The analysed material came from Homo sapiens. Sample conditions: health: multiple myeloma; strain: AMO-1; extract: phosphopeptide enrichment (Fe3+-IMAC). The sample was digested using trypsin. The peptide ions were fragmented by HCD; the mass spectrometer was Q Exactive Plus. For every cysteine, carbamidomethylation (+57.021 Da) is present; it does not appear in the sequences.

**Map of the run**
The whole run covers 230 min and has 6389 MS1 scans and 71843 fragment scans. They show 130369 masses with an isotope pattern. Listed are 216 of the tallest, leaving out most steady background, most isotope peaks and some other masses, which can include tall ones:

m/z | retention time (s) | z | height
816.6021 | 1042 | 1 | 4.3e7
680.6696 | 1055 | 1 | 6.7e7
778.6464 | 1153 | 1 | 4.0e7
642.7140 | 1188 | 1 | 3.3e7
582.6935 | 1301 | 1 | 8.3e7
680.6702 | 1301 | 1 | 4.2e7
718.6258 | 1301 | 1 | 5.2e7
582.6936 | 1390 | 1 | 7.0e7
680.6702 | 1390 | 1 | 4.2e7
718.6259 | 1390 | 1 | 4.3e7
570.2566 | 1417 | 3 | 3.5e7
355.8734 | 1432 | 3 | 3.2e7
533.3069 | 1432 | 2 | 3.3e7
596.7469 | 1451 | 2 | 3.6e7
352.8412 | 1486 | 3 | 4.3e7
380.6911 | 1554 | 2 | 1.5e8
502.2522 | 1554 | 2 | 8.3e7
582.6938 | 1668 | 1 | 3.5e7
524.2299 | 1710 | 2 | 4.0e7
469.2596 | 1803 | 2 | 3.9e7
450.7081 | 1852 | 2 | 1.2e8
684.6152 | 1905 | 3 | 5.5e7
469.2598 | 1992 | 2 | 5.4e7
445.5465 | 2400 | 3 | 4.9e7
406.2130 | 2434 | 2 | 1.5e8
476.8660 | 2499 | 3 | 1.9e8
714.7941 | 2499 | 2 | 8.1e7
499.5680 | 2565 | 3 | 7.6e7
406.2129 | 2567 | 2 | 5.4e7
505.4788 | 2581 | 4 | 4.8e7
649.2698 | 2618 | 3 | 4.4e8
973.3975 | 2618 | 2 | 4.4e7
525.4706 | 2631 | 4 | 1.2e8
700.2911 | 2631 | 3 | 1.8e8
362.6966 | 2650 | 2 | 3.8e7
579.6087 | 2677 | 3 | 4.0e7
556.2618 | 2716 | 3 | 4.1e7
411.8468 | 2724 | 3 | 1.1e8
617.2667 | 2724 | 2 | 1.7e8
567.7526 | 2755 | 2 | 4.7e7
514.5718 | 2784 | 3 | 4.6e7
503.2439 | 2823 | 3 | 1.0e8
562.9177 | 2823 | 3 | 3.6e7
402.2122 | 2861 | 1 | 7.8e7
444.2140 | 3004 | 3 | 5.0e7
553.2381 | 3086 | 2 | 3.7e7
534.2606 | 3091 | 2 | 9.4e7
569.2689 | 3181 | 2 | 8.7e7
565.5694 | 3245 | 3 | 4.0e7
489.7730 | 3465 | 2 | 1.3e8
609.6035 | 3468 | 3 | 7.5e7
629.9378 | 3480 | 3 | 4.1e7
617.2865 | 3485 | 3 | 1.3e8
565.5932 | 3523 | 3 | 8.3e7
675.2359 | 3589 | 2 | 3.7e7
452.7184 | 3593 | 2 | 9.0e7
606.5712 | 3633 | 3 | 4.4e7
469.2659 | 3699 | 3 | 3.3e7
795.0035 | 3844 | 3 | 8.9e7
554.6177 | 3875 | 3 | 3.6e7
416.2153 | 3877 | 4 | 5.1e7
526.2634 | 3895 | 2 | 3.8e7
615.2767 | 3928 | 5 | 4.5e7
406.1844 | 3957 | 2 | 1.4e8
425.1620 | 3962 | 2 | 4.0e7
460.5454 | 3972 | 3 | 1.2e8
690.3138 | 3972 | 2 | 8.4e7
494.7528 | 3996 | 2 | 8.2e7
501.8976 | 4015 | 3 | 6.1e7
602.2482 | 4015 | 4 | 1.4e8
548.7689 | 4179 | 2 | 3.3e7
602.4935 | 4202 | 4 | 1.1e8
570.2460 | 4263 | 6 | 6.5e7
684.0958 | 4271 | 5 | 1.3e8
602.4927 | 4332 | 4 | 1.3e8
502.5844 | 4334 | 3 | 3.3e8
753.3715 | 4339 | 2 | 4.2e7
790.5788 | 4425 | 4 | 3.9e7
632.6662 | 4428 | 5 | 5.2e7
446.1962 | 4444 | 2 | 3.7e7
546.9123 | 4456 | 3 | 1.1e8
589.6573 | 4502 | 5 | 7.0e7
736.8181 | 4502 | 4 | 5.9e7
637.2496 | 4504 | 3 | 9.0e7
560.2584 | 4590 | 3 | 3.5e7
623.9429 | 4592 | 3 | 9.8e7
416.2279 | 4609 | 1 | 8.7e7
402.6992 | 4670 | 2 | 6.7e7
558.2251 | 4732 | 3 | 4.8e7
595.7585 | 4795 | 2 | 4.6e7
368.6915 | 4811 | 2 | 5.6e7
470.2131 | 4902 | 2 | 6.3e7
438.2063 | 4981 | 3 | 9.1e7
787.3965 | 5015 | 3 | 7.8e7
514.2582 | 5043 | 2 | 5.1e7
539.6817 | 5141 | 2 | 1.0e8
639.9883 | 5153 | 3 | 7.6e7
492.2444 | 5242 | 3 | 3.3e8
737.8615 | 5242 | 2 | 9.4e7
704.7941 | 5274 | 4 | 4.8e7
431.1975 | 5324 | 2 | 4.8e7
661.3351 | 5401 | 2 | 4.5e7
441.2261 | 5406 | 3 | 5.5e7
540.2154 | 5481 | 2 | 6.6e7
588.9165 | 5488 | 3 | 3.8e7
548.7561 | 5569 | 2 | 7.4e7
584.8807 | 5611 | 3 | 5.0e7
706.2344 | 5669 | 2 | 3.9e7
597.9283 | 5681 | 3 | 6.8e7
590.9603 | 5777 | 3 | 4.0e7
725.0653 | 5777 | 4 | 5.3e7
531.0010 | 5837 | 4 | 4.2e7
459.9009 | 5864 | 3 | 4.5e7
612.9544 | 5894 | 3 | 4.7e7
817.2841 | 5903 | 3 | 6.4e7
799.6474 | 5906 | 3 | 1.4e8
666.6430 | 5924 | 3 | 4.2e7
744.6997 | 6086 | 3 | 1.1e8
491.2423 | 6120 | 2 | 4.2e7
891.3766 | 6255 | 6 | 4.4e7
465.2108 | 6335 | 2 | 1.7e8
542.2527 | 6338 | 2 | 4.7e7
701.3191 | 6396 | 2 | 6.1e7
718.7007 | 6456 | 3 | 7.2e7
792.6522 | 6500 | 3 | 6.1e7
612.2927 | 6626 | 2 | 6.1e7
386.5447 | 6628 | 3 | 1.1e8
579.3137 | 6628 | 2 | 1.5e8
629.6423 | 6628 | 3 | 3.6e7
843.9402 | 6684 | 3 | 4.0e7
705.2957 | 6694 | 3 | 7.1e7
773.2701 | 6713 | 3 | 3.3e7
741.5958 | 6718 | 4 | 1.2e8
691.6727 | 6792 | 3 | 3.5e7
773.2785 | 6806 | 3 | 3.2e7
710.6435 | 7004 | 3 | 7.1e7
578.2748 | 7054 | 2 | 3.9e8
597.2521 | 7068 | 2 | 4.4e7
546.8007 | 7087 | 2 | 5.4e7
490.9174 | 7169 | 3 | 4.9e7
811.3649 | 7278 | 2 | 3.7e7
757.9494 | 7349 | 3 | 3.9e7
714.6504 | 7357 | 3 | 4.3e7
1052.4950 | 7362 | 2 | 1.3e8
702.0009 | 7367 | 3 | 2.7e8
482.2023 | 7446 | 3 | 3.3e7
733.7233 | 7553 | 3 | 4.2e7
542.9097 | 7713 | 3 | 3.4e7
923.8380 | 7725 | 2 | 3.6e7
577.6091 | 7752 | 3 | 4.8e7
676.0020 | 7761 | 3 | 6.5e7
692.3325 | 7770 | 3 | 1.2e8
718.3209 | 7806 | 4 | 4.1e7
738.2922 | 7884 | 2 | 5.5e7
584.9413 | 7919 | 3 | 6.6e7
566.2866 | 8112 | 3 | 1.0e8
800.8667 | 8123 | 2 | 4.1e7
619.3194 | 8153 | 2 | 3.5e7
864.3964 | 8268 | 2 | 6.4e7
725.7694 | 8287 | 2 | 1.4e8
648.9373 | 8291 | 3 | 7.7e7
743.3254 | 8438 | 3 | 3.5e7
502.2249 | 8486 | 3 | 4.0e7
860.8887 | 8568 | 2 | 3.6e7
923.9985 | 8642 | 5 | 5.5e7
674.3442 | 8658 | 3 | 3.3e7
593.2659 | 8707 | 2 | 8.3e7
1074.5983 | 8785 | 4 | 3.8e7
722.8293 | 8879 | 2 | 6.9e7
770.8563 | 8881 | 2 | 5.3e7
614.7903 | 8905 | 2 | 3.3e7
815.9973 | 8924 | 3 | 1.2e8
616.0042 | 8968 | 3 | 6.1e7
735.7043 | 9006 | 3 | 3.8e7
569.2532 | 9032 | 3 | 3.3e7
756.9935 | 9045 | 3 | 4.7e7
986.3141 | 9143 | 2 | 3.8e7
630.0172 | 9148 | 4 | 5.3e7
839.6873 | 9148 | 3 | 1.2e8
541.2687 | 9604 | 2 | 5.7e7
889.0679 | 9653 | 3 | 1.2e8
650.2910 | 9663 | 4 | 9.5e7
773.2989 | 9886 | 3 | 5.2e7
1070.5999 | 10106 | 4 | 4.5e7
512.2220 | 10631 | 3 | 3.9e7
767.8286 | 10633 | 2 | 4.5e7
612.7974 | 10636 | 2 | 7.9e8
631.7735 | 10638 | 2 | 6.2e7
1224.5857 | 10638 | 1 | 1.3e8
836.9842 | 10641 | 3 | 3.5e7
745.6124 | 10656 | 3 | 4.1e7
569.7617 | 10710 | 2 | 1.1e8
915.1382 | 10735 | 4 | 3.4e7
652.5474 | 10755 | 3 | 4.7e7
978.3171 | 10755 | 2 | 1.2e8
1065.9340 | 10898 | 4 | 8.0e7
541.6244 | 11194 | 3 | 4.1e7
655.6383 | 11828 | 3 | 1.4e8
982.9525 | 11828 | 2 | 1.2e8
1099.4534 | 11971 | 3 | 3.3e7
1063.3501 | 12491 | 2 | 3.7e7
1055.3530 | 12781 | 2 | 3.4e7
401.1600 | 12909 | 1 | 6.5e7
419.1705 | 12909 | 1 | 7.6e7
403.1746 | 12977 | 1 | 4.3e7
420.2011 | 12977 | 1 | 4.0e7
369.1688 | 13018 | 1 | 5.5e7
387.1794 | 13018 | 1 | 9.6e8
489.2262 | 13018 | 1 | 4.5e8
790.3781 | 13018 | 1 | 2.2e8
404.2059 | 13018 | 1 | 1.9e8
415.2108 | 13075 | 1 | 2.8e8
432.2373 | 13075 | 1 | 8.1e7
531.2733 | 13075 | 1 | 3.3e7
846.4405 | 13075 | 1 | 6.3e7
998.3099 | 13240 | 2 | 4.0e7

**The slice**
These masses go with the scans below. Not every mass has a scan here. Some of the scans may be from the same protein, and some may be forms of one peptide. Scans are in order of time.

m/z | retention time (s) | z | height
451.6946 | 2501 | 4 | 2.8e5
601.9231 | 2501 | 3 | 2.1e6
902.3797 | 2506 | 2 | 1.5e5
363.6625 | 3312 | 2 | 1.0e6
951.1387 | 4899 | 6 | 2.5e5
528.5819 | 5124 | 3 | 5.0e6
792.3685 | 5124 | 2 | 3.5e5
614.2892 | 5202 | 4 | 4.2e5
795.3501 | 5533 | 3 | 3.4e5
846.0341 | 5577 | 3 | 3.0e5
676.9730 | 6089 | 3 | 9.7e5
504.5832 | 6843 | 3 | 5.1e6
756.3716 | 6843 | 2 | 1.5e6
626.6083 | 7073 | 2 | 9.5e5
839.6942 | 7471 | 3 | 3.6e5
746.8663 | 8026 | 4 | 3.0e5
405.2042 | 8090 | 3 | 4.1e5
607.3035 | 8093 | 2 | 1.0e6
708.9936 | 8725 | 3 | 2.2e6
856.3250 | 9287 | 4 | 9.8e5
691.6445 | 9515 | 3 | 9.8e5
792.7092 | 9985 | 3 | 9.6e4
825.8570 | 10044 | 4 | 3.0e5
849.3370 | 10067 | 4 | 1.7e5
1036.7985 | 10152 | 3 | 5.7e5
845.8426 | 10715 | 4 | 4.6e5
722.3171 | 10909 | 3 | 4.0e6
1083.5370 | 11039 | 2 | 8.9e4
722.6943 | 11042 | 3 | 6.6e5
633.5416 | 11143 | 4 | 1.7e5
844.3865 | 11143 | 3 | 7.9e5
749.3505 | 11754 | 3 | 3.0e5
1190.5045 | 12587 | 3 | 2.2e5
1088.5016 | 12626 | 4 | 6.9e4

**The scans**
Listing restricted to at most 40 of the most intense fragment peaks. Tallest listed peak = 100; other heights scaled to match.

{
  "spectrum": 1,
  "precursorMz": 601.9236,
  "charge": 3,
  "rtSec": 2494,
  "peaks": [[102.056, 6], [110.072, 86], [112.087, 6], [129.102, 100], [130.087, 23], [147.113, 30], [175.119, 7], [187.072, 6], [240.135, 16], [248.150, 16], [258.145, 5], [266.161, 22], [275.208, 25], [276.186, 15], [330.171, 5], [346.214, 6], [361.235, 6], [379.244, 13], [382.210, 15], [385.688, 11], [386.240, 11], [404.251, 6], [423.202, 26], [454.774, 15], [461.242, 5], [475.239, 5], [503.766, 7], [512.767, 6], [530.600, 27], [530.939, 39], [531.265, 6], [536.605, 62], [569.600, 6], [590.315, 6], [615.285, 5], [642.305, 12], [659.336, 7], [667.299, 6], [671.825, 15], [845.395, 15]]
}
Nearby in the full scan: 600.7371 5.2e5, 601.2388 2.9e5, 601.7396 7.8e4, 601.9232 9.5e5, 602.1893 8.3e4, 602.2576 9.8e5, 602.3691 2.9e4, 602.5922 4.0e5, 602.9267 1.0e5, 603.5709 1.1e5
What each peak is:
y1: 147.113
y2: 275.208
y3: 404.251
y5: 590.315
b2: 266.161
b3: 379.244
y1-H2O: 129.102
y1-NH3: 130.087
y3-H2O: 386.240
y4-H2O²⁺: 258.145
y6-H3PO4: 659.336
y6-H3PO4²⁺: 330.171
y8-H3PO4: 845.395
y8-H3PO4²⁺: 423.202
b2-H2O: 248.150
b3-H2O: 361.235
b7-H3PO4²⁺: 382.210
b9-H3PO4²⁺: 475.239
internal GE: 187.072
Imm-E: 102.056
Imm-H: 110.072
Ranking: {"HKLTVS[+79.9663]DGES[+79.9663]GEEKK": "98%"}

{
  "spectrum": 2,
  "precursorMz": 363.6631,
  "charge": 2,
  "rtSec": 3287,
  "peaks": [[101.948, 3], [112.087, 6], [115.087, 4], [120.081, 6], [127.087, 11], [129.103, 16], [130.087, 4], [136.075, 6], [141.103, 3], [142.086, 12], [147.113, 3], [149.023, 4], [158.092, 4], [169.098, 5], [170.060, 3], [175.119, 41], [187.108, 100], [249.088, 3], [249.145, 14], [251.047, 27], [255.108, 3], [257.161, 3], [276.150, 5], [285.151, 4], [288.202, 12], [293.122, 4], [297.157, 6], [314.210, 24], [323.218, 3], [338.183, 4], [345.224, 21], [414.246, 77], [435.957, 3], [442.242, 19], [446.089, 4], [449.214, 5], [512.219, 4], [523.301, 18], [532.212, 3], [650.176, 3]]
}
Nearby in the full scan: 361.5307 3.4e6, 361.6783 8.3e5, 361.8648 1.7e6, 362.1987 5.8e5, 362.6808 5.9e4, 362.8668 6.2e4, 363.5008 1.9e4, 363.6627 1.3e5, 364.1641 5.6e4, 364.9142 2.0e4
What each peak is: -
Ranking: no confident match

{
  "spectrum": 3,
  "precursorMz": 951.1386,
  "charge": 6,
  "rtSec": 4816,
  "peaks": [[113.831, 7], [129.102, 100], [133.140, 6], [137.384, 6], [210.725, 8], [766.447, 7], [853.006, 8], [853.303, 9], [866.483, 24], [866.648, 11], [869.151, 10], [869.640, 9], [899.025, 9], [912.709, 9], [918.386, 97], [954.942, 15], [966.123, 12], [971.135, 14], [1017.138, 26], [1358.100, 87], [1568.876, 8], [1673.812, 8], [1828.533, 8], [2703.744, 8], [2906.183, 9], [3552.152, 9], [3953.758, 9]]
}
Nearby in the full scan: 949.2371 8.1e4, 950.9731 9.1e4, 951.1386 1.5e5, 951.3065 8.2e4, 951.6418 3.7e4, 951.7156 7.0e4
What each peak is: -
Ranking: unassigned

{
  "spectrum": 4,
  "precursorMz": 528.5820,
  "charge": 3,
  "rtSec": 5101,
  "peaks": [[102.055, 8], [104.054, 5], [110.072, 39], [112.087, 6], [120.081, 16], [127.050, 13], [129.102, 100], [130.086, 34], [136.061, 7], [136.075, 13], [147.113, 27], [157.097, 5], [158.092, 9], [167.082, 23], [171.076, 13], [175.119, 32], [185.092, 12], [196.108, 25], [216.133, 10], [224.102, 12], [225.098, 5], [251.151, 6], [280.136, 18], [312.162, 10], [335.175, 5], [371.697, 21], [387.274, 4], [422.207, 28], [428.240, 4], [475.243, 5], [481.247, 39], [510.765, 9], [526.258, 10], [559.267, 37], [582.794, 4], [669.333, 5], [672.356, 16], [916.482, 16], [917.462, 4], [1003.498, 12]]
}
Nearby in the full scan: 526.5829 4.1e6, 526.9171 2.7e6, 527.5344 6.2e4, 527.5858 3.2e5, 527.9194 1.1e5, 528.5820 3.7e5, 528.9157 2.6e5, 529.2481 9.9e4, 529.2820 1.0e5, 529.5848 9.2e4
What each peak is:
y1: 147.113
y3: 335.175
y4: 422.207
y5: 559.267
y5²⁺: 280.136
y6: 672.356
y8: 916.482
y9: 1003.498
y1-H2O: 129.102
y1-NH3: 130.086
b2-H3PO4: 171.076
internal PS-CO: 157.097
internal PS-H2O: 167.082
internal PS: 185.092
internal SK: 216.133
internal HS: 225.098
internal LH: 251.151
Imm-M: 104.054
Imm-H: 110.072
Imm-F: 120.081
Ranking: {"TS[+79.9663]PSKSPFLHSGMK": "95%"}

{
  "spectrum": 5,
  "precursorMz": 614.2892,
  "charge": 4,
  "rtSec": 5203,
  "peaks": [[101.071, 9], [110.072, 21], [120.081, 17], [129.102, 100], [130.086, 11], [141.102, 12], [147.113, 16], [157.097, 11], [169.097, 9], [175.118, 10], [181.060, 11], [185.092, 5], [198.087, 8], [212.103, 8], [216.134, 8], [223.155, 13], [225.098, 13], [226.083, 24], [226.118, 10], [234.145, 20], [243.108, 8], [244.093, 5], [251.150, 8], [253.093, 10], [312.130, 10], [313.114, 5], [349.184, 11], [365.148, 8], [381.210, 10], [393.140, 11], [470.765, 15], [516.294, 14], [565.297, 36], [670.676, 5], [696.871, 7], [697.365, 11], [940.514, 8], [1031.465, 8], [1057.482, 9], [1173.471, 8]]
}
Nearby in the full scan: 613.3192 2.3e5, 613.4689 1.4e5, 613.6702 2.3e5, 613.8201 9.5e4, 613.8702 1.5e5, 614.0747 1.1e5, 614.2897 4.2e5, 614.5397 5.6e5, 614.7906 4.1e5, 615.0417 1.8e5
What each peak is:
y1: 147.113
y2: 234.145
y3: 381.210
y5: 565.297
y10: 1173.471
b2: 243.108
y1-H2O: 129.102
y1-NH3: 130.086
y2-H2O: 216.134
b2-H2O: 225.098
b2-NH3: 226.083
b3-H2O: 312.130
b3-NH3: 313.114
a1: 101.071
internal PAG: 226.118
Imm-F: 120.081
Ranking: {"QNSPAGNKENIKPNETS[+79.9663]PSFSK": "70%", "QNSPAGNKENIKPNET[+79.9663]SPSFSK": "15%"}
Same sequence; the site is what is uncertain.

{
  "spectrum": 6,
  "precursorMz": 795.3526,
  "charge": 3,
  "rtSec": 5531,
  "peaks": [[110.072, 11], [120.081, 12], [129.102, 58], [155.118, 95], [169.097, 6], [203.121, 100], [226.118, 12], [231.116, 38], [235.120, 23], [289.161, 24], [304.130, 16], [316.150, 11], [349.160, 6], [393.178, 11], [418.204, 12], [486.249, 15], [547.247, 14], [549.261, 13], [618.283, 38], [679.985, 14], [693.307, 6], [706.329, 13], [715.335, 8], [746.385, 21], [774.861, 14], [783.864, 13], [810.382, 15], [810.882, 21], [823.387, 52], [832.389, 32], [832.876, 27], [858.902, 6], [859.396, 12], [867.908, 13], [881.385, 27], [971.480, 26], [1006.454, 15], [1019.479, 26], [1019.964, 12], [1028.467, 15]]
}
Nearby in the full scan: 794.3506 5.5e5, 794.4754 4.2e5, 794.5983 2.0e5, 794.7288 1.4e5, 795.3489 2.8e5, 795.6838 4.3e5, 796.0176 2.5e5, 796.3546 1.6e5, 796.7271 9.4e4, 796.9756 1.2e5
What each peak is:
y3: 289.161
y4: 418.204
y5: 547.247
y6: 618.283
y7: 746.385
y9²⁺: 486.249
y16²⁺: 881.385
b2: 231.116
y14-H3PO4²⁺: 715.335
y15-H3PO4²⁺: 783.864
y16-H3PO4²⁺: 832.389
y17-H3PO4²⁺: 867.908
a2: 203.121
internal AP: 169.097
internal PQ: 226.118
internal PH: 235.120
internal PHN: 349.160
internal SSFA: 393.178
Imm-H: 110.072
Imm-F: 120.081
Ranking: {"VMSSFAPHNSSTS[+79.9663]PQKAEEGGR": "60%", "VMSSFAPHNSS[+79.9663]TSPQKAEEGGR": "15%", "VMSSFAPHNS[+79.9663]STSPQKAEEGGR": "15%", "VMSSFAPHNSST[+79.9663]SPQKAEEGGR": "10%"}
Same sequence; the site is what is uncertain.

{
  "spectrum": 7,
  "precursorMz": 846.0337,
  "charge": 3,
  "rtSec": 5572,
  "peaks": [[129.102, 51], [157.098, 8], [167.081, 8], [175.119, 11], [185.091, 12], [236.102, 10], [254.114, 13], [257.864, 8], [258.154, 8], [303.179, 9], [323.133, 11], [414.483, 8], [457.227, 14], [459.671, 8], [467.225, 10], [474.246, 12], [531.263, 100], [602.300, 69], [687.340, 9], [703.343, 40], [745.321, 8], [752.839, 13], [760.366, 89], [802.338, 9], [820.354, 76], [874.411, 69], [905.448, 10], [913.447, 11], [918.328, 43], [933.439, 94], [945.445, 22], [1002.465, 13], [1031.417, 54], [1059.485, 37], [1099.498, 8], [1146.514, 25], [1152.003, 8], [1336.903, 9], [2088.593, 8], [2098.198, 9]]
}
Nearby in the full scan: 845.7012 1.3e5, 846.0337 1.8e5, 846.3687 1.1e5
What each peak is:
y1: 175.119
y3: 303.179
y6: 474.246
y7: 531.263
y8: 602.300
y9: 703.343
y10: 760.366
y11: 874.411
y12: 945.445
y13: 1002.465
y14: 1059.485
y15: 1146.514
y19²⁺: 752.839
b2: 258.154
b8: 918.328
b8²⁺: 459.671
b9: 1031.417
b8-H3PO4: 820.354
b9-H3PO4: 933.439
b9-H3PO4²⁺: 467.225
internal PS-CO: 157.098
internal PS-H2O: 167.081
internal PS: 185.091
Ranking: {"TRAYS[+79.9663]GSDLPSSSSGGANGTAGGGGGAR isolated at M+1": "65%", "TRAYSGS[+79.9663]DLPSSSSGGANGTAGGGGGAR isolated at M+1": "25%", "T[+79.9663]RAYSGSDLPSSSSGGANGTAGGGGGAR isolated at M+1": "5%"}
Same sequence; the site is what is uncertain.

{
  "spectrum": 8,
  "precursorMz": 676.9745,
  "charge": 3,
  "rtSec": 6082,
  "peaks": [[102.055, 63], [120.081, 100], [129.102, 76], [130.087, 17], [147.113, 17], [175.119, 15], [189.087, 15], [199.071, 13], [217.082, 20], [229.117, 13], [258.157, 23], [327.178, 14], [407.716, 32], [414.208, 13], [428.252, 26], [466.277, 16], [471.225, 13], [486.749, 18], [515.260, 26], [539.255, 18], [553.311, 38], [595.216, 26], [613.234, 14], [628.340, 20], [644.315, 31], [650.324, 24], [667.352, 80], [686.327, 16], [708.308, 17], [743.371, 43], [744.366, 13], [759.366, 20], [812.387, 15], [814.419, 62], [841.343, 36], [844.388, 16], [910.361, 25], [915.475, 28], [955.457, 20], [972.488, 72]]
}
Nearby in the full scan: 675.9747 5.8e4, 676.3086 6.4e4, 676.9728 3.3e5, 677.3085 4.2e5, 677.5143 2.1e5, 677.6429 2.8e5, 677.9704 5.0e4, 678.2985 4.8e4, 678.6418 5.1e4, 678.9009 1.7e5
What each peak is:
y1: 147.113
y3: 466.277
y4: 553.311
y5: 667.352
y6: 814.419
y6²⁺: 407.716
y7: 915.475
y8: 972.488
y8²⁺: 486.749
y13²⁺: 759.366
b2: 258.157
b5: 613.234
b7: 841.343
y1-H2O: 129.102
y1-NH3: 130.087
y5-NH3: 650.324
y8-NH3: 955.457
b3-H3PO4: 327.178
b4-H3PO4: 414.208
b5-H3PO4: 515.260
b5-H2O: 595.216
b6-H3PO4: 628.340
b6-H2O: 708.308
b7-H3PO4: 743.371
b8-H2O: 910.361
p-H3PO4³⁺: 644.315
internal ST: 189.087
internal SE-H2O: 199.071
internal SE: 217.082
internal LD: 229.117
Imm-E: 102.055
Imm-F: 120.081
Ranking: {"RTS[+79.9663]STLDSEGTFNSYRK": "65%", "RTSS[+79.9663]TLDSEGTFNSYRK": "25%", "RT[+79.9663]SSTLDSEGTFNSYRK": "5%"}
Same sequence; the site is what is uncertain.

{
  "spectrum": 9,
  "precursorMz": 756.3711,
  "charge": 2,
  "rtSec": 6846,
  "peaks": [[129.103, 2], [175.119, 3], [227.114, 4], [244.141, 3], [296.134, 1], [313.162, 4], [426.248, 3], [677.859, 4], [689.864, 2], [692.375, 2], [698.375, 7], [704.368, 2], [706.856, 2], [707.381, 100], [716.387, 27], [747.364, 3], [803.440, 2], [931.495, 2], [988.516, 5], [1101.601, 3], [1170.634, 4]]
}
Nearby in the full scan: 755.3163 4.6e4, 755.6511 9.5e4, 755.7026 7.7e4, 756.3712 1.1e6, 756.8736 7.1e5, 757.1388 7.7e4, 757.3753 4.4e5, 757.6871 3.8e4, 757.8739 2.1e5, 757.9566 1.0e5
What each peak is:
y1: 175.119
y8: 704.368
y9: 803.440
y11: 931.495
y12: 988.516
y13: 1101.601
b2: 244.141
b2-NH3: 227.114
b3-H3PO4: 313.162
b4-H3PO4: 426.248
p-H3PO4²⁺: 707.381
p-H2O²⁺: 747.364
Ranking: {"SRS[+79.9663]LGGAVGSVASGAR": "90%"}

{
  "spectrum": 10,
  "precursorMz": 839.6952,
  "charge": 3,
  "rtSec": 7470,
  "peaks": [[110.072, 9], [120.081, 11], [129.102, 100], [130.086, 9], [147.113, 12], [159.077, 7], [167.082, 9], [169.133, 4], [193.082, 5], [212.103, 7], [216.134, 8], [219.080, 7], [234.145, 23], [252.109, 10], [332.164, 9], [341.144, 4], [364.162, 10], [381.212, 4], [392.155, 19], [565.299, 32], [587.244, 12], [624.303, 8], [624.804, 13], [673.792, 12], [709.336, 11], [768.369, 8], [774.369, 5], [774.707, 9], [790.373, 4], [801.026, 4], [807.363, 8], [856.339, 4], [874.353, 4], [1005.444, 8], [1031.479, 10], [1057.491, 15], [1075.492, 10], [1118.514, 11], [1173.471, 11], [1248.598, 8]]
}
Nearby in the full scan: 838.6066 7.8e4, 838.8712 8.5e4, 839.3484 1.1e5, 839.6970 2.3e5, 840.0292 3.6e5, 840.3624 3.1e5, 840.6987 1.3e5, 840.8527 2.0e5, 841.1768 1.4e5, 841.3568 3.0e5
What each peak is:
y1: 147.113
y2: 234.145
y3: 381.212
y5: 565.299
y10: 1173.471
y10²⁺: 587.244
y1-H2O: 129.102
y1-NH3: 130.086
y2-H2O: 216.134
b4-H3PO4: 392.155
b10-H3PO4: 1005.444
b11-H3PO4: 1118.514
internal PNE: 341.144
Imm-F: 120.081
Ranking: {"[-17.0265]-QNS[+79.9663]PAGNKENIKPNETS[+79.9663]PSFSK": "75%", "[-17.0265]-QNS[+79.9663]PAGNKENIKPNET[+79.9663]SPSFSK": "10%"}
Same sequence; the site is what is uncertain.

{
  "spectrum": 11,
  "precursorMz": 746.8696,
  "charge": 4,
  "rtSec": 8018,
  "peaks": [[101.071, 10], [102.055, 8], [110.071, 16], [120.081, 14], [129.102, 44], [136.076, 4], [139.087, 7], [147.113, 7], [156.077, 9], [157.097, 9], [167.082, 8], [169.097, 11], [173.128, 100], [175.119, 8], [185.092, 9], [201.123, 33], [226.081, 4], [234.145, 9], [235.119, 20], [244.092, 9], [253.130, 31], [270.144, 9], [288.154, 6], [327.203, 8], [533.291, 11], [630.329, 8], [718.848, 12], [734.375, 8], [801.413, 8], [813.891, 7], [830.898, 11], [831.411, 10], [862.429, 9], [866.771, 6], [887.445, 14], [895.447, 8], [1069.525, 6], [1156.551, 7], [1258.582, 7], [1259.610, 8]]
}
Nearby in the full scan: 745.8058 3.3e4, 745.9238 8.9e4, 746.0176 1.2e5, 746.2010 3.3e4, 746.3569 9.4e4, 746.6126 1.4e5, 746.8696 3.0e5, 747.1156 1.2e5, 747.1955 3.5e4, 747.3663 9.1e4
What each peak is:
y1: 147.113
y2: 234.145
y5: 533.291
y15²⁺: 813.891
b2: 201.123
b3: 288.154
y1-H2O: 129.102
y8-H3PO4: 862.429
y12-H3PO4²⁺: 630.329
y18-H3PO4²⁺: 887.445
b3-H2O: 270.144
b15-NH3²⁺: 718.848
a2: 173.128
internal SP-CO: 157.097
internal SP-H2O: 167.082
internal AP: 169.097
internal SP: 185.092
internal PTK: 327.203
Imm-Y: 136.076
Ranking: {"TVSPSTIRDGPSSAPATPTKAPYS[+79.9663]PTTSK isolated at M+2": "85%"}

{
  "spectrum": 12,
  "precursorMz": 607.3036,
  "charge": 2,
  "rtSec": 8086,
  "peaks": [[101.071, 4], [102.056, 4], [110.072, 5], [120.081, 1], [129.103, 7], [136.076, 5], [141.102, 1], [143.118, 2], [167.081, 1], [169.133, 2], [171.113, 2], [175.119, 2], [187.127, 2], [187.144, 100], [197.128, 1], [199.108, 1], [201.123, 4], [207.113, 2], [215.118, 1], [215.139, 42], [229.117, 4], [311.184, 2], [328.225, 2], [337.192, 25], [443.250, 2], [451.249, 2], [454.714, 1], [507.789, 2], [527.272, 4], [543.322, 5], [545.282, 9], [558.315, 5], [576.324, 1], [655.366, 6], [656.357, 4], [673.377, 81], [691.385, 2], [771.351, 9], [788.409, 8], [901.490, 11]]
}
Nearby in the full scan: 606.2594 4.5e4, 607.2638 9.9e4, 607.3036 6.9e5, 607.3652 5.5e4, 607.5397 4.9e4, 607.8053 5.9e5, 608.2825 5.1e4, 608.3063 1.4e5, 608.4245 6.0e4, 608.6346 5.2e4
What each peak is:
y6: 771.351
b2: 215.139
b3: 328.225
b4: 443.250
y1-H2O: 129.103
y5-H3PO4: 576.324
y6-H3PO4: 673.377
y6-H3PO4²⁺: 337.192
y7-H3PO4: 788.409
y8-H3PO4: 901.490
y8-H3PO4²⁺: 451.249
y9-H3PO4²⁺: 507.789
b2-H2O: 197.128
a2: 187.144
p-H3PO4²⁺: 558.315
internal LD-CO: 201.123
internal LD: 229.117
internal PGR: 311.184
Imm-F: 120.081
Ranking: {"TLLDPGRFS[+79.9663]K": "99%"}

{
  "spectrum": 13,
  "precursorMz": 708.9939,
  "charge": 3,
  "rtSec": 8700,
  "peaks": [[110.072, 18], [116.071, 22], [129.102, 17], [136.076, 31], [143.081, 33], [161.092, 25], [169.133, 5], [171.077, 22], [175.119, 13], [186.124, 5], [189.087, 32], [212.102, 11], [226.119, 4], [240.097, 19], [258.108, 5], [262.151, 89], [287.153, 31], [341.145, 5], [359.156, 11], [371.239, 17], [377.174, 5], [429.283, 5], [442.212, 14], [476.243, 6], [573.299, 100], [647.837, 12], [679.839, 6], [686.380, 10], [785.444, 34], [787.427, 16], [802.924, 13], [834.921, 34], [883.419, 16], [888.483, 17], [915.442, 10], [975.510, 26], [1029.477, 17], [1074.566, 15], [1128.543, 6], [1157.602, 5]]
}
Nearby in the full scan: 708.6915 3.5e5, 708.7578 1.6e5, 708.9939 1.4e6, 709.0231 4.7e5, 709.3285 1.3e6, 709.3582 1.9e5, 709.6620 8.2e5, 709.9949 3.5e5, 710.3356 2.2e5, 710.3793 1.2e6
What each peak is:
y1: 175.119
y2: 262.151
y3: 377.174
y4: 476.243
y5: 573.299
y5²⁺: 287.153
y6: 686.380
y7: 787.427
y8: 888.483
y9: 975.510
y10: 1074.566
y12²⁺: 679.839
y15²⁺: 834.921
b2: 189.087
y12-CH4SO²⁺: 647.837
y15-CH4SO²⁺: 802.924
b2-H2O: 171.077
b3-H2O: 258.108
b4-H3PO4: 359.156
b17-H3PO4²⁺: 883.419
a2: 161.092
internal PN: 212.102
Imm-H: 110.072
Ranking: {"STST[+79.9663]PNVHM[+15.9949]VSTTLPVDSR": "40%", "STS[+79.9663]TPNVHM[+15.9949]VSTTLPVDSR": "40%", "S[+79.9663]TSTPNVHM[+15.9949]VSTTLPVDSR": "10%", "ST[+79.9663]STPNVHM[+15.9949]VSTTLPVDSR": "5%"}
Same sequence; the site is what is uncertain.

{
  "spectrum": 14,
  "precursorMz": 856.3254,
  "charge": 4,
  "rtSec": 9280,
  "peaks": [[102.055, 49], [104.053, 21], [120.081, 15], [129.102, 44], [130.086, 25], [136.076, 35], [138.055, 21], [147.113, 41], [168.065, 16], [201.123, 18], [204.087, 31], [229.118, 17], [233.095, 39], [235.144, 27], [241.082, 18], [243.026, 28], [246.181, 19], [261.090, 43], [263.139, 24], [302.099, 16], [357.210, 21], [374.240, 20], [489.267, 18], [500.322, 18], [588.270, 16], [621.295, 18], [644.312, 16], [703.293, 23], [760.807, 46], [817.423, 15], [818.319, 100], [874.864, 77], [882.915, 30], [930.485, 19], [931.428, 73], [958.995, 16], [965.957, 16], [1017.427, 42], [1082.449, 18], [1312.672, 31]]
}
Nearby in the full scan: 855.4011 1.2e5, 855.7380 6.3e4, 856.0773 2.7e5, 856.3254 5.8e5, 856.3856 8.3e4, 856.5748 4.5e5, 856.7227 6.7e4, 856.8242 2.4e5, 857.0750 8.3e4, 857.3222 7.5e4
What each peak is: -
Ranking: unknown

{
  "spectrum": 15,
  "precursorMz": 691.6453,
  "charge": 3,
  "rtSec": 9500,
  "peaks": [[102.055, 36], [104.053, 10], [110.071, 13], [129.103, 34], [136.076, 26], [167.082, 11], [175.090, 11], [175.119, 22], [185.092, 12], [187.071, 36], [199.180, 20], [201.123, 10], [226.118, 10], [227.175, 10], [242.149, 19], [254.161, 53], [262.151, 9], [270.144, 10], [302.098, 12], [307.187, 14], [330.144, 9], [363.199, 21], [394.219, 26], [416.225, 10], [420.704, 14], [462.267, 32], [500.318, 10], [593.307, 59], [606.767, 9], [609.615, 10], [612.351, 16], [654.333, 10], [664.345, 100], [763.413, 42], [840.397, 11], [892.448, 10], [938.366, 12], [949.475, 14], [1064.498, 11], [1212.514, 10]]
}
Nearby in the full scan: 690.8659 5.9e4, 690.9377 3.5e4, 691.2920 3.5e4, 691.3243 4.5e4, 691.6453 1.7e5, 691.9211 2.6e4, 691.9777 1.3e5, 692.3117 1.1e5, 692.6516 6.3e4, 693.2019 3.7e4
What each peak is:
y1: 175.119
y2: 262.151
y3: 363.199
y4: 462.267
y5: 593.307
y6: 664.345
y7: 763.413
y8: 892.448
y9: 949.475
y10: 1064.498
b2: 254.161
b3-H2O: 307.187
b4-H3PO4: 394.219
b6-H3PO4: 654.333
b8-H3PO4: 840.397
b8-H3PO4²⁺: 420.704
b12-H3PO4²⁺: 606.767
internal GE: 187.071
internal VT: 201.123
internal DGE: 302.098
Imm-E: 102.055
Imm-M: 104.053
Imm-Y: 136.076
Ranking: {"RPAS[+79.9663]PYGEADGEVAMVTSR": "99%"}

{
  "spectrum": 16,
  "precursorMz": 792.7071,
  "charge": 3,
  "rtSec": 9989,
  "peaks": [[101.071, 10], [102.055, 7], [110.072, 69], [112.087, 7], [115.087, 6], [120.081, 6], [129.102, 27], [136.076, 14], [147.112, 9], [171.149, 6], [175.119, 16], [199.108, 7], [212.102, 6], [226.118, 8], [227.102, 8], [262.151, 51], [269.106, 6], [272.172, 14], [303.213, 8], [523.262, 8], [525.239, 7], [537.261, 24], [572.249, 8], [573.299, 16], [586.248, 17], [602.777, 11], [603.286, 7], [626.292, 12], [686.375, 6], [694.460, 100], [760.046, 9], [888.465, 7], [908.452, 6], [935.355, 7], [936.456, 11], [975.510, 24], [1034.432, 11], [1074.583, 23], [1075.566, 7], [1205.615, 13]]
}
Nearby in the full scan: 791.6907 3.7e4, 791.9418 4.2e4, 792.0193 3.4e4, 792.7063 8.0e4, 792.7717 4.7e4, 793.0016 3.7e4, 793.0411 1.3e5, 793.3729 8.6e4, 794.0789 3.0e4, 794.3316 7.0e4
What each peak is:
y1: 175.119
y2: 262.151
y5: 573.299
y6: 686.375
y9: 975.510
y10: 1074.583
y11: 1205.615
b8: 935.355
b9: 1034.432
b10²⁺: 586.248
b5-H2O: 525.239
b6-H3PO4: 626.292
b9-H3PO4: 936.456
b10-H3PO4²⁺: 537.261
b11-H3PO4²⁺: 602.777
p-H3PO4³⁺: 760.046
internal PN: 212.102
internal HM: 269.106
Imm-Q: 101.071
Imm-H: 110.072
Imm-R-NH3: 112.087
Ranking: {"[-17.0265]-QRSTST[+79.9663]PNVHMVSTTLPVDSR": "35%", "[-17.0265]-QRSTS[+79.9663]TPNVHMVSTTLPVDSR": "35%", "[-17.0265]-QRS[+79.9663]TSTPNVHMVSTTLPVDSR": "15%", "[-17.0265]-QRST[+79.9663]STPNVHMVSTTLPVDSR": "10%"}
Same sequence; the site is what is uncertain.

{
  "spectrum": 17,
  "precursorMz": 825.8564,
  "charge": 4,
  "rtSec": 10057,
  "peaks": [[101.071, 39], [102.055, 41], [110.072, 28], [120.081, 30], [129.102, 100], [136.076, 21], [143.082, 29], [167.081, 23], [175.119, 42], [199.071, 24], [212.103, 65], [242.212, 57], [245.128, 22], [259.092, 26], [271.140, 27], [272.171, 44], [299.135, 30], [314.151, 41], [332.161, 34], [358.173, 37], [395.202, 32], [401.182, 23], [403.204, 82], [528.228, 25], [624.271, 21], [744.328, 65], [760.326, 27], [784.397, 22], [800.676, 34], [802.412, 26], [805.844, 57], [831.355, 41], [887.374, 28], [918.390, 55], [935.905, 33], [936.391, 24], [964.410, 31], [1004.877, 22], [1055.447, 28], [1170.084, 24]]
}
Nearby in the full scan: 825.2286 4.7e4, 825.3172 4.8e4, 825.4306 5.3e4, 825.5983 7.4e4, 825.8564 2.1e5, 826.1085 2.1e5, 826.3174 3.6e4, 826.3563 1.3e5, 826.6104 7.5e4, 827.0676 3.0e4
What each peak is:
y1: 175.119
y5: 403.204
y8: 744.328
y9: 831.355
y10: 918.390
y11: 1055.447
y11²⁺: 528.228
b2: 143.082
b3: 271.140
b4: 358.173
b8: 802.412
y17-H3PO4²⁺: 805.844
y18-H3PO4²⁺: 887.374
y19-H3PO4²⁺: 935.905
y20-H3PO4²⁺: 964.410
y20-NH3²⁺: 1004.877
b8-H2O: 784.397
internal PN: 212.103
internal PF: 245.128
internal PNS: 299.135
internal SPF-H2O: 314.151
internal SPF: 332.161
Imm-Q: 101.071
Imm-E: 102.055
Imm-H: 110.072
Imm-F: 120.081
Imm-Y: 136.076
Ranking: {"AAQSPFSIPNSSSGPYGS[+79.9663]QDSVHSSPEDGGGGR isolated at M+1": "65%", "AAQSPFSIPNSSSGPYGSQDS[+79.9663]VHSSPEDGGGGR isolated at M+1": "25%"}
Same sequence; the site is what is uncertain.

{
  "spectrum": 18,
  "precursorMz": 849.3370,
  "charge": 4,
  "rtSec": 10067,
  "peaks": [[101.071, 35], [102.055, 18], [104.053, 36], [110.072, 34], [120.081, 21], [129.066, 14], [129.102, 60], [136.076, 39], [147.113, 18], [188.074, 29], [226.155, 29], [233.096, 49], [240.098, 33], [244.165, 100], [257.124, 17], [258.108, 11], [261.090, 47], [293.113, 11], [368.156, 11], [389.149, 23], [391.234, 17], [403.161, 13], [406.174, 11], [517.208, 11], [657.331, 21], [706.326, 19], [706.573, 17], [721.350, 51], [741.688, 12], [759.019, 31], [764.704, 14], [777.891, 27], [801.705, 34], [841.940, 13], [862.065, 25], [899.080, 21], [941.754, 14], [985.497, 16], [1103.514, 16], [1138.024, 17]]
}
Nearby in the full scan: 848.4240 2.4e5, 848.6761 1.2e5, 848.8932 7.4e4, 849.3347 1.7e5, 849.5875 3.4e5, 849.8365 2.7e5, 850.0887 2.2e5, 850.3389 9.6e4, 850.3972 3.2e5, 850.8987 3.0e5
What each peak is:
y1: 147.113
y2: 244.165
y3: 391.234
y11²⁺: 721.350
y12²⁺: 777.891
y13²⁺: 841.940
y16²⁺: 985.497
y16³⁺: 657.331
b2: 261.090
b3: 389.149
b4: 517.208
y1-H2O: 129.102
y2-H2O: 226.155
a2: 233.096
internal EQ-H2O: 240.098
internal QQ: 257.124
internal EQ: 258.108
internal YE: 293.113
Imm-Q: 101.071
Imm-E: 102.055
Imm-M: 104.053
Imm-H: 110.072
Imm-F: 120.081
Imm-Y: 136.076
Ranking: {"MEQQYES[+79.9663]S[+79.9663]S[+79.9663]DGTEKLPEREEICHFPK": "40%", "MEQQY[+79.9663]ES[+79.9663]S[+79.9663]SDGTEKLPEREEICHFPK": "15%", "MEQQY[+79.9663]ESS[+79.9663]S[+79.9663]DGTEKLPEREEICHFPK": "10%", "MEQQY[+79.9663]ES[+79.9663]SS[+79.9663]DGTEKLPEREEICHFPK": "10%"}
Same sequence; the site is what is uncertain.

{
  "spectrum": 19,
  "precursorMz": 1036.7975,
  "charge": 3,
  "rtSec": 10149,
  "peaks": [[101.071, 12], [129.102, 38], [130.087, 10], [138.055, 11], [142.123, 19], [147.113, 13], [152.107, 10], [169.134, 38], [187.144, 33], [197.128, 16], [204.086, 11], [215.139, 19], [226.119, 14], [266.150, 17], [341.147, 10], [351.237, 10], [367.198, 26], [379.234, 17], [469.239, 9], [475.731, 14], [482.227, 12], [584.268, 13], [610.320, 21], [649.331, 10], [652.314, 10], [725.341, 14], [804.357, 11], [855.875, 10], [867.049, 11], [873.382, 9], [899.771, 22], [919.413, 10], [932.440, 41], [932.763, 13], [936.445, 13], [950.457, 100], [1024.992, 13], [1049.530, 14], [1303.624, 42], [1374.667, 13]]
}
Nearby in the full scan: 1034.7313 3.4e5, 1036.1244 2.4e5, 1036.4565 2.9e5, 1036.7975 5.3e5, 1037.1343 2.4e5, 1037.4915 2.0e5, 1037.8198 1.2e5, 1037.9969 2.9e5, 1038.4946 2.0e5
What each peak is:
y1: 147.113
y3: 367.198
y4: 482.227
y5: 610.320
y6: 725.341
y8: 950.457
y8²⁺: 475.731
y9: 1049.530
y15²⁺: 855.875
y18²⁺: 1024.992
b2: 215.139
y1-H2O: 129.102
y1-NH3: 130.087
y8-H2O: 932.440
b2-H2O: 197.128
a2: 187.144
internal PQ: 226.119
internal PQD: 341.147
internal PQDK: 469.239
internal PQDKD: 584.268
Imm-Q: 101.071
Ranking: {"LTPVS[+79.9663]LSNS[+79.9663]PIKGADCQ[+0.9840]EVPQDKDGYK isolated at M+1": "40%", "LTPVS[+79.9663]LSN[+0.9840]S[+79.9663]PIKGADCQEVPQDKDGYK isolated at M+1": "20%", "LTPVS[+79.9663]LSNS[+79.9663]PIKGADCQEVPQDKDGYK isolated at M+2": "10%", "LTPVSLS[+79.9663]NS[+79.9663]PIKGADCQEVPQDKDGYK isolated at M+2": "10%"}

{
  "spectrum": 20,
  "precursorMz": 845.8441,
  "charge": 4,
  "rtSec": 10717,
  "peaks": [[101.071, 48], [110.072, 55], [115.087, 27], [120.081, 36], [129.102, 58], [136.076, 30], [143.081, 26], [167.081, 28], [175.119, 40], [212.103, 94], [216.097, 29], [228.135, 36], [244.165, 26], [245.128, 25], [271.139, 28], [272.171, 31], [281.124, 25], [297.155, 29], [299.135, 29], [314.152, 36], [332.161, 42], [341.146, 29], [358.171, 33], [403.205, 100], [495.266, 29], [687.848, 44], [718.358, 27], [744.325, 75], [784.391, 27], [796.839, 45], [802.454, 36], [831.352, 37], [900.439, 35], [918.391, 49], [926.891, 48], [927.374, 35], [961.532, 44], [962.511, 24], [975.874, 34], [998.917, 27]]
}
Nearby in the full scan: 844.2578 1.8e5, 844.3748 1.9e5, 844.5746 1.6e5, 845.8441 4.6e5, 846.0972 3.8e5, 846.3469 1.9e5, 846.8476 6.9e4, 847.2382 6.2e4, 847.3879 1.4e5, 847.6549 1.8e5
What each peak is:
y1: 175.119
y5: 403.205
y8: 744.325
y9: 831.352
y10: 918.391
b2: 143.081
b3: 271.139
b4: 358.171
b4-NH3: 341.146
b8-H3PO4: 784.391
a2: 115.087
internal PNS-H2O: 281.124
internal PNS: 299.135
internal SPF: 332.161
Imm-Q: 101.071
Imm-H: 110.072
Imm-F: 120.081
Imm-Y: 136.076
Ranking: {"AAQSPFS[+79.9663]IPNSSS[+79.9663]GPYGSQDSVHSSPEDGGGGR isolated at M+1": "10%", "AAQSPFSIPNSSSGPYGS[+79.9663]QDS[+79.9663]VHSSPEDGGGGR isolated at M+1": "10%", "AAQSPFS[+79.9663]IPNSS[+79.9663]SGPYGSQDSVHSSPEDGGGGR isolated at M+1": "5%", "AAQSPFS[+79.9663]IPNSSSGPYGS[+79.9663]QDSVHSSPEDGGGGR isolated at M+1": "5%"}
Same sequence; the site is what is uncertain.

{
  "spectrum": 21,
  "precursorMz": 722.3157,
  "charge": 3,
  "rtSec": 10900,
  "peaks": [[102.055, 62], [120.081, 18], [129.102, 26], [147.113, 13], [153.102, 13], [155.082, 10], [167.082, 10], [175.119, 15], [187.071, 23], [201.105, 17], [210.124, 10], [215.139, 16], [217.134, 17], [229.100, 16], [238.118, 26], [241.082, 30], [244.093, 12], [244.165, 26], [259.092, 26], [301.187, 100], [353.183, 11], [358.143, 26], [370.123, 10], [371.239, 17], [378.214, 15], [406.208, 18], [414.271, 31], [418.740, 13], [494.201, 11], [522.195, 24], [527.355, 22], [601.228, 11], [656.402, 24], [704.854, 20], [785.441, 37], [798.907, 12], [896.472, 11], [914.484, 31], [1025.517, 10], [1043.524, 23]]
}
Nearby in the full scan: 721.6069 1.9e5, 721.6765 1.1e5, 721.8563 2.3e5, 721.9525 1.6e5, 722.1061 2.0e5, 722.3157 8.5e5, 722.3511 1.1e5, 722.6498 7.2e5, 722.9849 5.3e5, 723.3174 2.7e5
What each peak is:
y1: 147.113
y2: 244.165
y3: 301.187
y4: 414.271
y5: 527.355
y6: 656.402
y7: 785.441
y8: 914.484
y9: 1043.524
b5: 522.195
y1-H2O: 129.102
y8-H2O: 896.472
y9-H2O: 1025.517
b4-H3PO4: 353.183
a5: 494.201
internal GP: 155.082
internal EG: 187.071
internal PM-CO: 201.105
internal PM: 229.100
internal EE-H2O: 241.082
internal EGG: 244.093
internal EE: 259.092
internal PME: 358.143
internal PMEGGE: 601.228
Imm-E: 102.055
Ranking: {"VSS[+79.9663]PAPMEGGEEEEELLGPK": "80%", "VS[+79.9663]SPAPMEGGEEEEELLGPK": "20%"}
Same sequence; the site is what is uncertain.

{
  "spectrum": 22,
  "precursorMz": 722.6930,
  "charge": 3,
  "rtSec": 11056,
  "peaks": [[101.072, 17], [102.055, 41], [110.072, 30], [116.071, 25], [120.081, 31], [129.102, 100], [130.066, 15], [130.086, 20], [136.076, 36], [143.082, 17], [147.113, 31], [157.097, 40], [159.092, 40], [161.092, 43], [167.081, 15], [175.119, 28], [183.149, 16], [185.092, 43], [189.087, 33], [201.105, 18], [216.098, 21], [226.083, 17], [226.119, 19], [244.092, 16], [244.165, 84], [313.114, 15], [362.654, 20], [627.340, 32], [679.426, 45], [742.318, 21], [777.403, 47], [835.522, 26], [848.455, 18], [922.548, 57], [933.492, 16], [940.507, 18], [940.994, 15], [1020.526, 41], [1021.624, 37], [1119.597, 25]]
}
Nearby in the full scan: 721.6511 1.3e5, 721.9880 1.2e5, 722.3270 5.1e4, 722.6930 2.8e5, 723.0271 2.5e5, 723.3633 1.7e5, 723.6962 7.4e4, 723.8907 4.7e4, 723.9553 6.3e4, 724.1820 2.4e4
What each peak is:
y1: 147.113
y2: 244.165
y6: 777.403
y8: 933.492
y9: 1020.526
y10: 1119.597
b2: 189.087
y1-H2O: 129.102
y1-NH3: 130.086
y3-H3PO4²⁺: 157.097
y6-H3PO4: 679.426
y8-H3PO4: 835.522
y9-H3PO4: 922.548
y10-H3PO4: 1021.624
y17-H3PO4²⁺: 848.455
y19-H3PO4²⁺: 940.507
a2: 161.092
internal SP-H2O: 167.081
internal SP: 185.092
internal GGT: 216.098
Imm-W: 159.092
Ranking: {"TSPSGGTWSSVVSGVPRLS[+79.9663]PK": "90%"}

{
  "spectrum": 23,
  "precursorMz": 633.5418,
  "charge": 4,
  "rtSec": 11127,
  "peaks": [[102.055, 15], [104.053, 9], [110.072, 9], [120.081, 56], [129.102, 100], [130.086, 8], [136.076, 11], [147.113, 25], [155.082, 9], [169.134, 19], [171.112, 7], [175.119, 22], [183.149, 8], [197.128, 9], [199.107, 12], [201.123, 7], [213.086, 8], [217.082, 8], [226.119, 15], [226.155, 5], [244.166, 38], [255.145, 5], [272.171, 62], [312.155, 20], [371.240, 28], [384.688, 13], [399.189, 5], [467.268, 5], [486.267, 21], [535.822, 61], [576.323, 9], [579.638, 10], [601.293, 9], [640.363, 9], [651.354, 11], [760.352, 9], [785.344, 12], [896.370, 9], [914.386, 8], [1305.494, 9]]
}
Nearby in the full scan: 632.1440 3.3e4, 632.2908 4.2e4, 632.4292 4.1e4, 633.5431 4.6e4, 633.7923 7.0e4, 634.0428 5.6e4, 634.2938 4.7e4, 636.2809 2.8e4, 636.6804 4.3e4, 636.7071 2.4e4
What each peak is:
y1: 175.119
y2: 272.171
y3: 371.240
y4: 486.267
y5: 601.293
b6: 640.363
y2-NH3: 255.145
y7-H3PO4: 785.344
y8-H3PO4: 914.386
internal PVD: 312.155
internal PVDS: 399.189
Imm-E: 102.055
Imm-F: 120.081
Ranking: {"KLPVDSVFNKFEDEDS[+79.9663]DDVPR": "90%"}

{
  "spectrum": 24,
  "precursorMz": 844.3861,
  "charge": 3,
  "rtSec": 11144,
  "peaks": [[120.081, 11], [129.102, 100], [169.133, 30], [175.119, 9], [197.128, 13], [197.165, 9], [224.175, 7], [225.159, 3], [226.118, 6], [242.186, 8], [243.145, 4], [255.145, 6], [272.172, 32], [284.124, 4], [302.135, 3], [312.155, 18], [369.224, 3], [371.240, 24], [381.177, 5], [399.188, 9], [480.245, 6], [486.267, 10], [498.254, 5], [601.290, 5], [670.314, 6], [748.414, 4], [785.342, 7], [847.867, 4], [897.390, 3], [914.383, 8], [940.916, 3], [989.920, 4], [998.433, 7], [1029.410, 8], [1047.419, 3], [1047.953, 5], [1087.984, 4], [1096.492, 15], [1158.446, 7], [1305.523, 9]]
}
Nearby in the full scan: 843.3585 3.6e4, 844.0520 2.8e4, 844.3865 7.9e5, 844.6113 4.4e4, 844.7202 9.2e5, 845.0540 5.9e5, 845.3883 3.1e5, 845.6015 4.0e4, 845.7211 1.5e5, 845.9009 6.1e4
The same neutral mass as scan 23, in a different charge state and at about the same time. Recurring here: that scan's y1, y2, y3, y4 and y5.
What each peak is:
y1: 175.119
y2: 272.172
y3: 371.240
y4: 486.267
y5: 601.290
y17²⁺: 1047.419
b2: 242.186
y2-NH3: 255.145
y6-H3PO4: 670.314
y7-H3PO4: 785.342
y8-H3PO4: 914.383
y9-H3PO4: 1029.410
y10-H3PO4: 1158.446
y11-H3PO4: 1305.523
y14-H3PO4²⁺: 847.867
y16-H3PO4²⁺: 940.916
y17-H3PO4²⁺: 998.433
y19-H3PO4²⁺: 1096.492
b2-H2O: 224.175
b2-NH3: 225.159
internal PV-CO: 169.133
internal PV: 197.128
internal NK: 243.145
internal VDS-H2O: 284.124
internal VDS: 302.135
internal PVD: 312.155
internal PVDS: 399.188
internal PVDSV: 498.254
Imm-F: 120.081
Ranking: {"KLPVDSVFNKFEDEDS[+79.9663]DDVPR": "99%"}

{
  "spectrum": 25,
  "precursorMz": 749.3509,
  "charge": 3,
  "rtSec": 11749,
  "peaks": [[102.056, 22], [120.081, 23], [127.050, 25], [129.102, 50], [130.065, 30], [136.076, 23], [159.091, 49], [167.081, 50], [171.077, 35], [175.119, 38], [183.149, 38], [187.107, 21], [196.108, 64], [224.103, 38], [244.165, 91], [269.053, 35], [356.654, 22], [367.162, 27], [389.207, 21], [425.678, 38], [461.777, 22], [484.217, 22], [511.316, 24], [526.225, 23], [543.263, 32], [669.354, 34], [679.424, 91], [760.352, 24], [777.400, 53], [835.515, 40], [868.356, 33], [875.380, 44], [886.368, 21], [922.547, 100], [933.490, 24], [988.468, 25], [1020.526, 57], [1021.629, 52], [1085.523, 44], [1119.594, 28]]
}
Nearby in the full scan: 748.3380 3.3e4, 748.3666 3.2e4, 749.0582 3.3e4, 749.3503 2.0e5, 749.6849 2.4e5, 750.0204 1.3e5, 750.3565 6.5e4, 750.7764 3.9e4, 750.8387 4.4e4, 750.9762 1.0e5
Compared with scan 22, the neutral mass is about 79.97 Da heavier. Shared peaks include that scan's y2, y6, y8, y9 and y10. Shifted by that mass: that scan's b2 to 269.053.
What each peak is:
y2: 244.165
y6: 777.400
y6²⁺: 389.207
y8: 933.490
y9: 1020.526
y10: 1119.594
b2: 269.053
y1-H2O: 129.102
y6-H3PO4: 679.424
y8-H3PO4: 835.515
y9-H3PO4: 922.547
y9-H3PO4²⁺: 461.777
y10-H3PO4: 1021.629
y10-H3PO4²⁺: 511.316
b2-H3PO4: 171.077
internal SV: 187.107
Imm-W: 159.091
Ranking: {"TS[+79.9663]PSGGTWSSVVSGVPRLS[+79.9663]PK": "80%"}

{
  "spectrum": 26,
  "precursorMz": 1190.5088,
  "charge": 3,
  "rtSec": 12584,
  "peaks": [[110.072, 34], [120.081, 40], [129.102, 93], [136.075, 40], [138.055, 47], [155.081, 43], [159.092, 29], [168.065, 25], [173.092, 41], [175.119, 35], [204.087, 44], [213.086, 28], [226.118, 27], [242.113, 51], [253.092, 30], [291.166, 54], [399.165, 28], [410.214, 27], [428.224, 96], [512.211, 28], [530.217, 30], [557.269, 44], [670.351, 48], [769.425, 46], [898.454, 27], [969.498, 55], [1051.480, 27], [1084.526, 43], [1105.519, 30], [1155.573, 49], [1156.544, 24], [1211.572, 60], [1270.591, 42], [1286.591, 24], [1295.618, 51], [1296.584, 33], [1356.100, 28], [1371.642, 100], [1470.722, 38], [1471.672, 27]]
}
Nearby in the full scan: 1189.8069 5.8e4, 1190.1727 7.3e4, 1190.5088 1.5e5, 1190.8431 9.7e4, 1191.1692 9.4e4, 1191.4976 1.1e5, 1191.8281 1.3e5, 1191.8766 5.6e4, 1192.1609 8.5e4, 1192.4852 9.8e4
What each peak is:
y3: 291.166
y4: 428.224
y5: 557.269
y6: 670.351
y7: 769.425
y8: 898.454
y9: 969.498
y10: 1084.526
y11: 1155.573
y12: 1270.591
y13: 1371.642
y14: 1470.722
y19²⁺: 1105.519
y21²⁺: 1211.572
y23²⁺: 1295.618
b2: 173.092
y1-H2O: 129.102
y4-H2O: 410.214
y23-H2O²⁺: 1286.591
b2-H2O: 155.081
b3-H2O: 242.113
b6-H3PO4: 530.217
internal PD: 213.086
internal PDW: 399.165
Imm-H: 110.072
Imm-F: 120.081
Imm-Y: 136.075
Imm-W: 159.092
Ranking: {"ATSSS[+79.9663]NPSS[+79.9663]PAPDWYKDFVTDADAEVLEHSGK isolated at M+1": "25%", "ATS[+79.9663]SSNPSS[+79.9663]PAPDWYKDFVTDADAEVLEHSGK isolated at M+1": "25%", "ATSSSNPS[+79.9663]S[+79.9663]PAPDWYKDFVTDADAEVLEHSGK isolated at M+1": "15%", "ATSS[+79.9663]SNPSS[+79.9663]PAPDWYKDFVTDADAEVLEHSGK isolated at M+1": "10%"}
Same sequence; the site is what is uncertain.

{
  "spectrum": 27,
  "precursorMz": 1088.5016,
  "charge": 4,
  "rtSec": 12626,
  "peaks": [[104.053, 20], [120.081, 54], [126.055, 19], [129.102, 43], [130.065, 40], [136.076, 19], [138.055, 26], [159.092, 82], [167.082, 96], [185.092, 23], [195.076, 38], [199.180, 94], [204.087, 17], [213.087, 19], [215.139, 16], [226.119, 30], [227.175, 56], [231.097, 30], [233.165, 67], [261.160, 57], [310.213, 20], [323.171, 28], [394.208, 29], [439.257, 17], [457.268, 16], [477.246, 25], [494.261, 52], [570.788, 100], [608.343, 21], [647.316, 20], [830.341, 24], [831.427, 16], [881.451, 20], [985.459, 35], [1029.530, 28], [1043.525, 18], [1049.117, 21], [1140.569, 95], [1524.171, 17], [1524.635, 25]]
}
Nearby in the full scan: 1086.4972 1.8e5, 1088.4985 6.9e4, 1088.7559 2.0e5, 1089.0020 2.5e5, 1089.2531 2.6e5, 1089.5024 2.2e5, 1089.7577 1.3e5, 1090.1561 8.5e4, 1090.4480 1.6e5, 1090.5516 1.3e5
What each peak is:
y4: 494.261
y7: 831.427
y9: 1043.525
y10: 1140.569
y10²⁺: 570.788
y18²⁺: 985.459
b2: 227.175
b4: 457.268
y1-H2O: 129.102
b3-H2O: 310.213
b4-H2O: 439.257
a2: 199.180
internal PS-H2O: 167.082
internal PS: 185.092
internal PD: 213.087
internal IT: 215.139
internal PQ: 226.119
internal TE: 231.097
internal PPQ: 323.171
internal PPQA: 394.208
internal PPQATL: 608.343
internal PPDLSH: 647.316
Imm-M: 104.053
Imm-Y: 136.076
Imm-W: 159.092
Ranking: {"LITEPPQATLWS[+79.9663]PSMVCGMTTPPTS[+79.9663]PGNVPPDLSHPYSK": "30%", "LITEPPQATLWS[+79.9663]PSMVCGMTTPPT[+79.9663]SPGNVPPDLSHPYSK": "5%", "LITEPPQAT[+79.9663]LWSPSMVCGMTTPPTS[+79.9663]PGNVPPDLSHPYSK": "5%"}
Same sequence; the site is what is uncertain.

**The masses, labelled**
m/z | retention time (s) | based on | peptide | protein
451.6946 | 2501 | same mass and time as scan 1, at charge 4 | HKLTVS[+79.9663]DGES[+79.9663]GEEKK | ATRX
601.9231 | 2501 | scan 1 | HKLTVS[+79.9663]DGES[+79.9663]GEEKK | ATRX
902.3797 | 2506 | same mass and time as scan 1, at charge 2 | HKLTVS[+79.9663]DGES[+79.9663]GEEKK | ATRX
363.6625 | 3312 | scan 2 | no label | -
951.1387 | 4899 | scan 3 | no label | -
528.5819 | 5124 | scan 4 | TS[+79.9663]PSKSPFLHSGMK | ARID1A
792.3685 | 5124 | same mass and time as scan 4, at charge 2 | TS[+79.9663]PSKSPFLHSGMK | ARID1A
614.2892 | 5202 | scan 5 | QNSPAGNKENIKPNETS[+79.9663]PSFSK (site uncertain) | ATXN2
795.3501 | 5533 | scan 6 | VMSSFAPHNSSTS[+79.9663]PQKAEEGGR (site uncertain) | SOX5
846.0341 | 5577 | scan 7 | TRAYS[+79.9663]GSDLPSSSSGGANGTAGGGGGAR isolated at M+1 (site uncertain) | ZNRF2
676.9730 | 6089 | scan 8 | RTS[+79.9663]STLDSEGTFNSYRK (site uncertain) | TBC1D5
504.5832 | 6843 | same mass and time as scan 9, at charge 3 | SRS[+79.9663]LGGAVGSVASGAR | ZNRF2
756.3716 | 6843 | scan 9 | SRS[+79.9663]LGGAVGSVASGAR | ZNRF2
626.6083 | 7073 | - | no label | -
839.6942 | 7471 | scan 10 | [-17.0265]-QNS[+79.9663]PAGNKENIKPNETS[+79.9663]PSFSK (site uncertain) | ATXN2
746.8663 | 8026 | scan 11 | TVSPSTIRDGPSSAPATPTKAPYS[+79.9663]PTTSK isolated at M+2 | VCPIP1
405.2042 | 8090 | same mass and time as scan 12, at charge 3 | TLLDPGRFS[+79.9663]K | ARID1A
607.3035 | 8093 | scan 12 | TLLDPGRFS[+79.9663]K | ARID1A
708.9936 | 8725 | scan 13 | STST[+79.9663]PNVHM[+15.9949]VSTTLPVDSR (site uncertain) | RAF1
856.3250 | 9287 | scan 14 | no label | -
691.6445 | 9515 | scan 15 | RPAS[+79.9663]PYGEADGEVAMVTSR | SOX5
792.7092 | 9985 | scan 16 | [-17.0265]-QRSTST[+79.9663]PNVHMVSTTLPVDSR (site uncertain) | RAF1
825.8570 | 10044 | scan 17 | AAQSPFSIPNSSSGPYGS[+79.9663]QDSVHSSPEDGGGGR isolated at M+1 (site uncertain) | ZNRF2
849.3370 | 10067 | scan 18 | MEQQYES[+79.9663]S[+79.9663]S[+79.9663]DGTEKLPEREEICHFPK (only a guess) | ATRX, if the peptide is right
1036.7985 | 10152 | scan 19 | LTPVS[+79.9663]LSNS[+79.9663]PIKGADCQ[+0.9840]EVPQDKDGYK isolated at M+1 (modification uncertain) | ATRX
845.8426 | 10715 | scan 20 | AAQSPFS[+79.9663]IPNSSS[+79.9663]GPYGSQDSVHSSPEDGGGGR isolated at M+1 (only a guess) | ZNRF2, if the peptide is right
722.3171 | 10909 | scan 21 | VSS[+79.9663]PAPMEGGEEEEELLGPK (site uncertain) | ARID1A
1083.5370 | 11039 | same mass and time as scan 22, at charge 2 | TSPSGGTWSSVVSGVPRLS[+79.9663]PK | ATXN2
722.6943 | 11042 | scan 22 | TSPSGGTWSSVVSGVPRLS[+79.9663]PK | ATXN2
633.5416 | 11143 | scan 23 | KLPVDSVFNKFEDEDS[+79.9663]DDVPR | RBM25
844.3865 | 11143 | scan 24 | KLPVDSVFNKFEDEDS[+79.9663]DDVPR | RBM25
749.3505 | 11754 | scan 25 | TS[+79.9663]PSGGTWSSVVSGVPRLS[+79.9663]PK (uncertain) | ATXN2, if the peptide is right
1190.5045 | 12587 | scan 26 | ATSSS[+79.9663]NPSS[+79.9663]PAPDWYKDFVTDADAEVLEHSGK isolated at M+1 (only a guess) | ATRX, if the peptide is right
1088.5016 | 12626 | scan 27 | LITEPPQATLWS[+79.9663]PSMVCGMTTPPTS[+79.9663]PGNVPPDLSHPYSK (only a guess) | TSC1, if the peptide is right

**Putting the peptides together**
- Scans 1 and 19: 2 peptides of Transcriptional regulator ATRX (ATRX, P46100). These scans cover residues 590-616 and 1343-1357 of its 2492 residues. Scans 18 and 26 may belong here too.
- Scans 4, 12 and 21: 3 peptides of AT-rich interactive domain-containing protein 1A (ARID1A, O14497). These scans cover residues 1599-1612 and 1743-1772 of its 2285 residues.
- Scans 5, 10 and 22: 2 peptides of Ataxin-2 (ATXN2, Q99700). These scans cover residues 666-686 and 756-777 of its 1313 residues. Scan 25 may belong here too.
- Scans 6 and 15: 2 peptides of Transcription factor SOX-5 (SOX5, P35711). These scans cover residues 18-36 and 97-118 of its 763 residues.
- Scans 7, 9 and 17: 3 peptides of E3 ubiquitin-protein ligase ZNRF2 (ZNRF2, Q8NHG8). These scans cover residues 15-42 and 80-128 of its 242 residues. Scan 20 may belong here too.
- Scans 13 and 16: 2 peptides of RAF proto-oncogene serine/threonine-protein kinase (RAF1, P04049). These scans cover residues 255-275 of its 648 residues.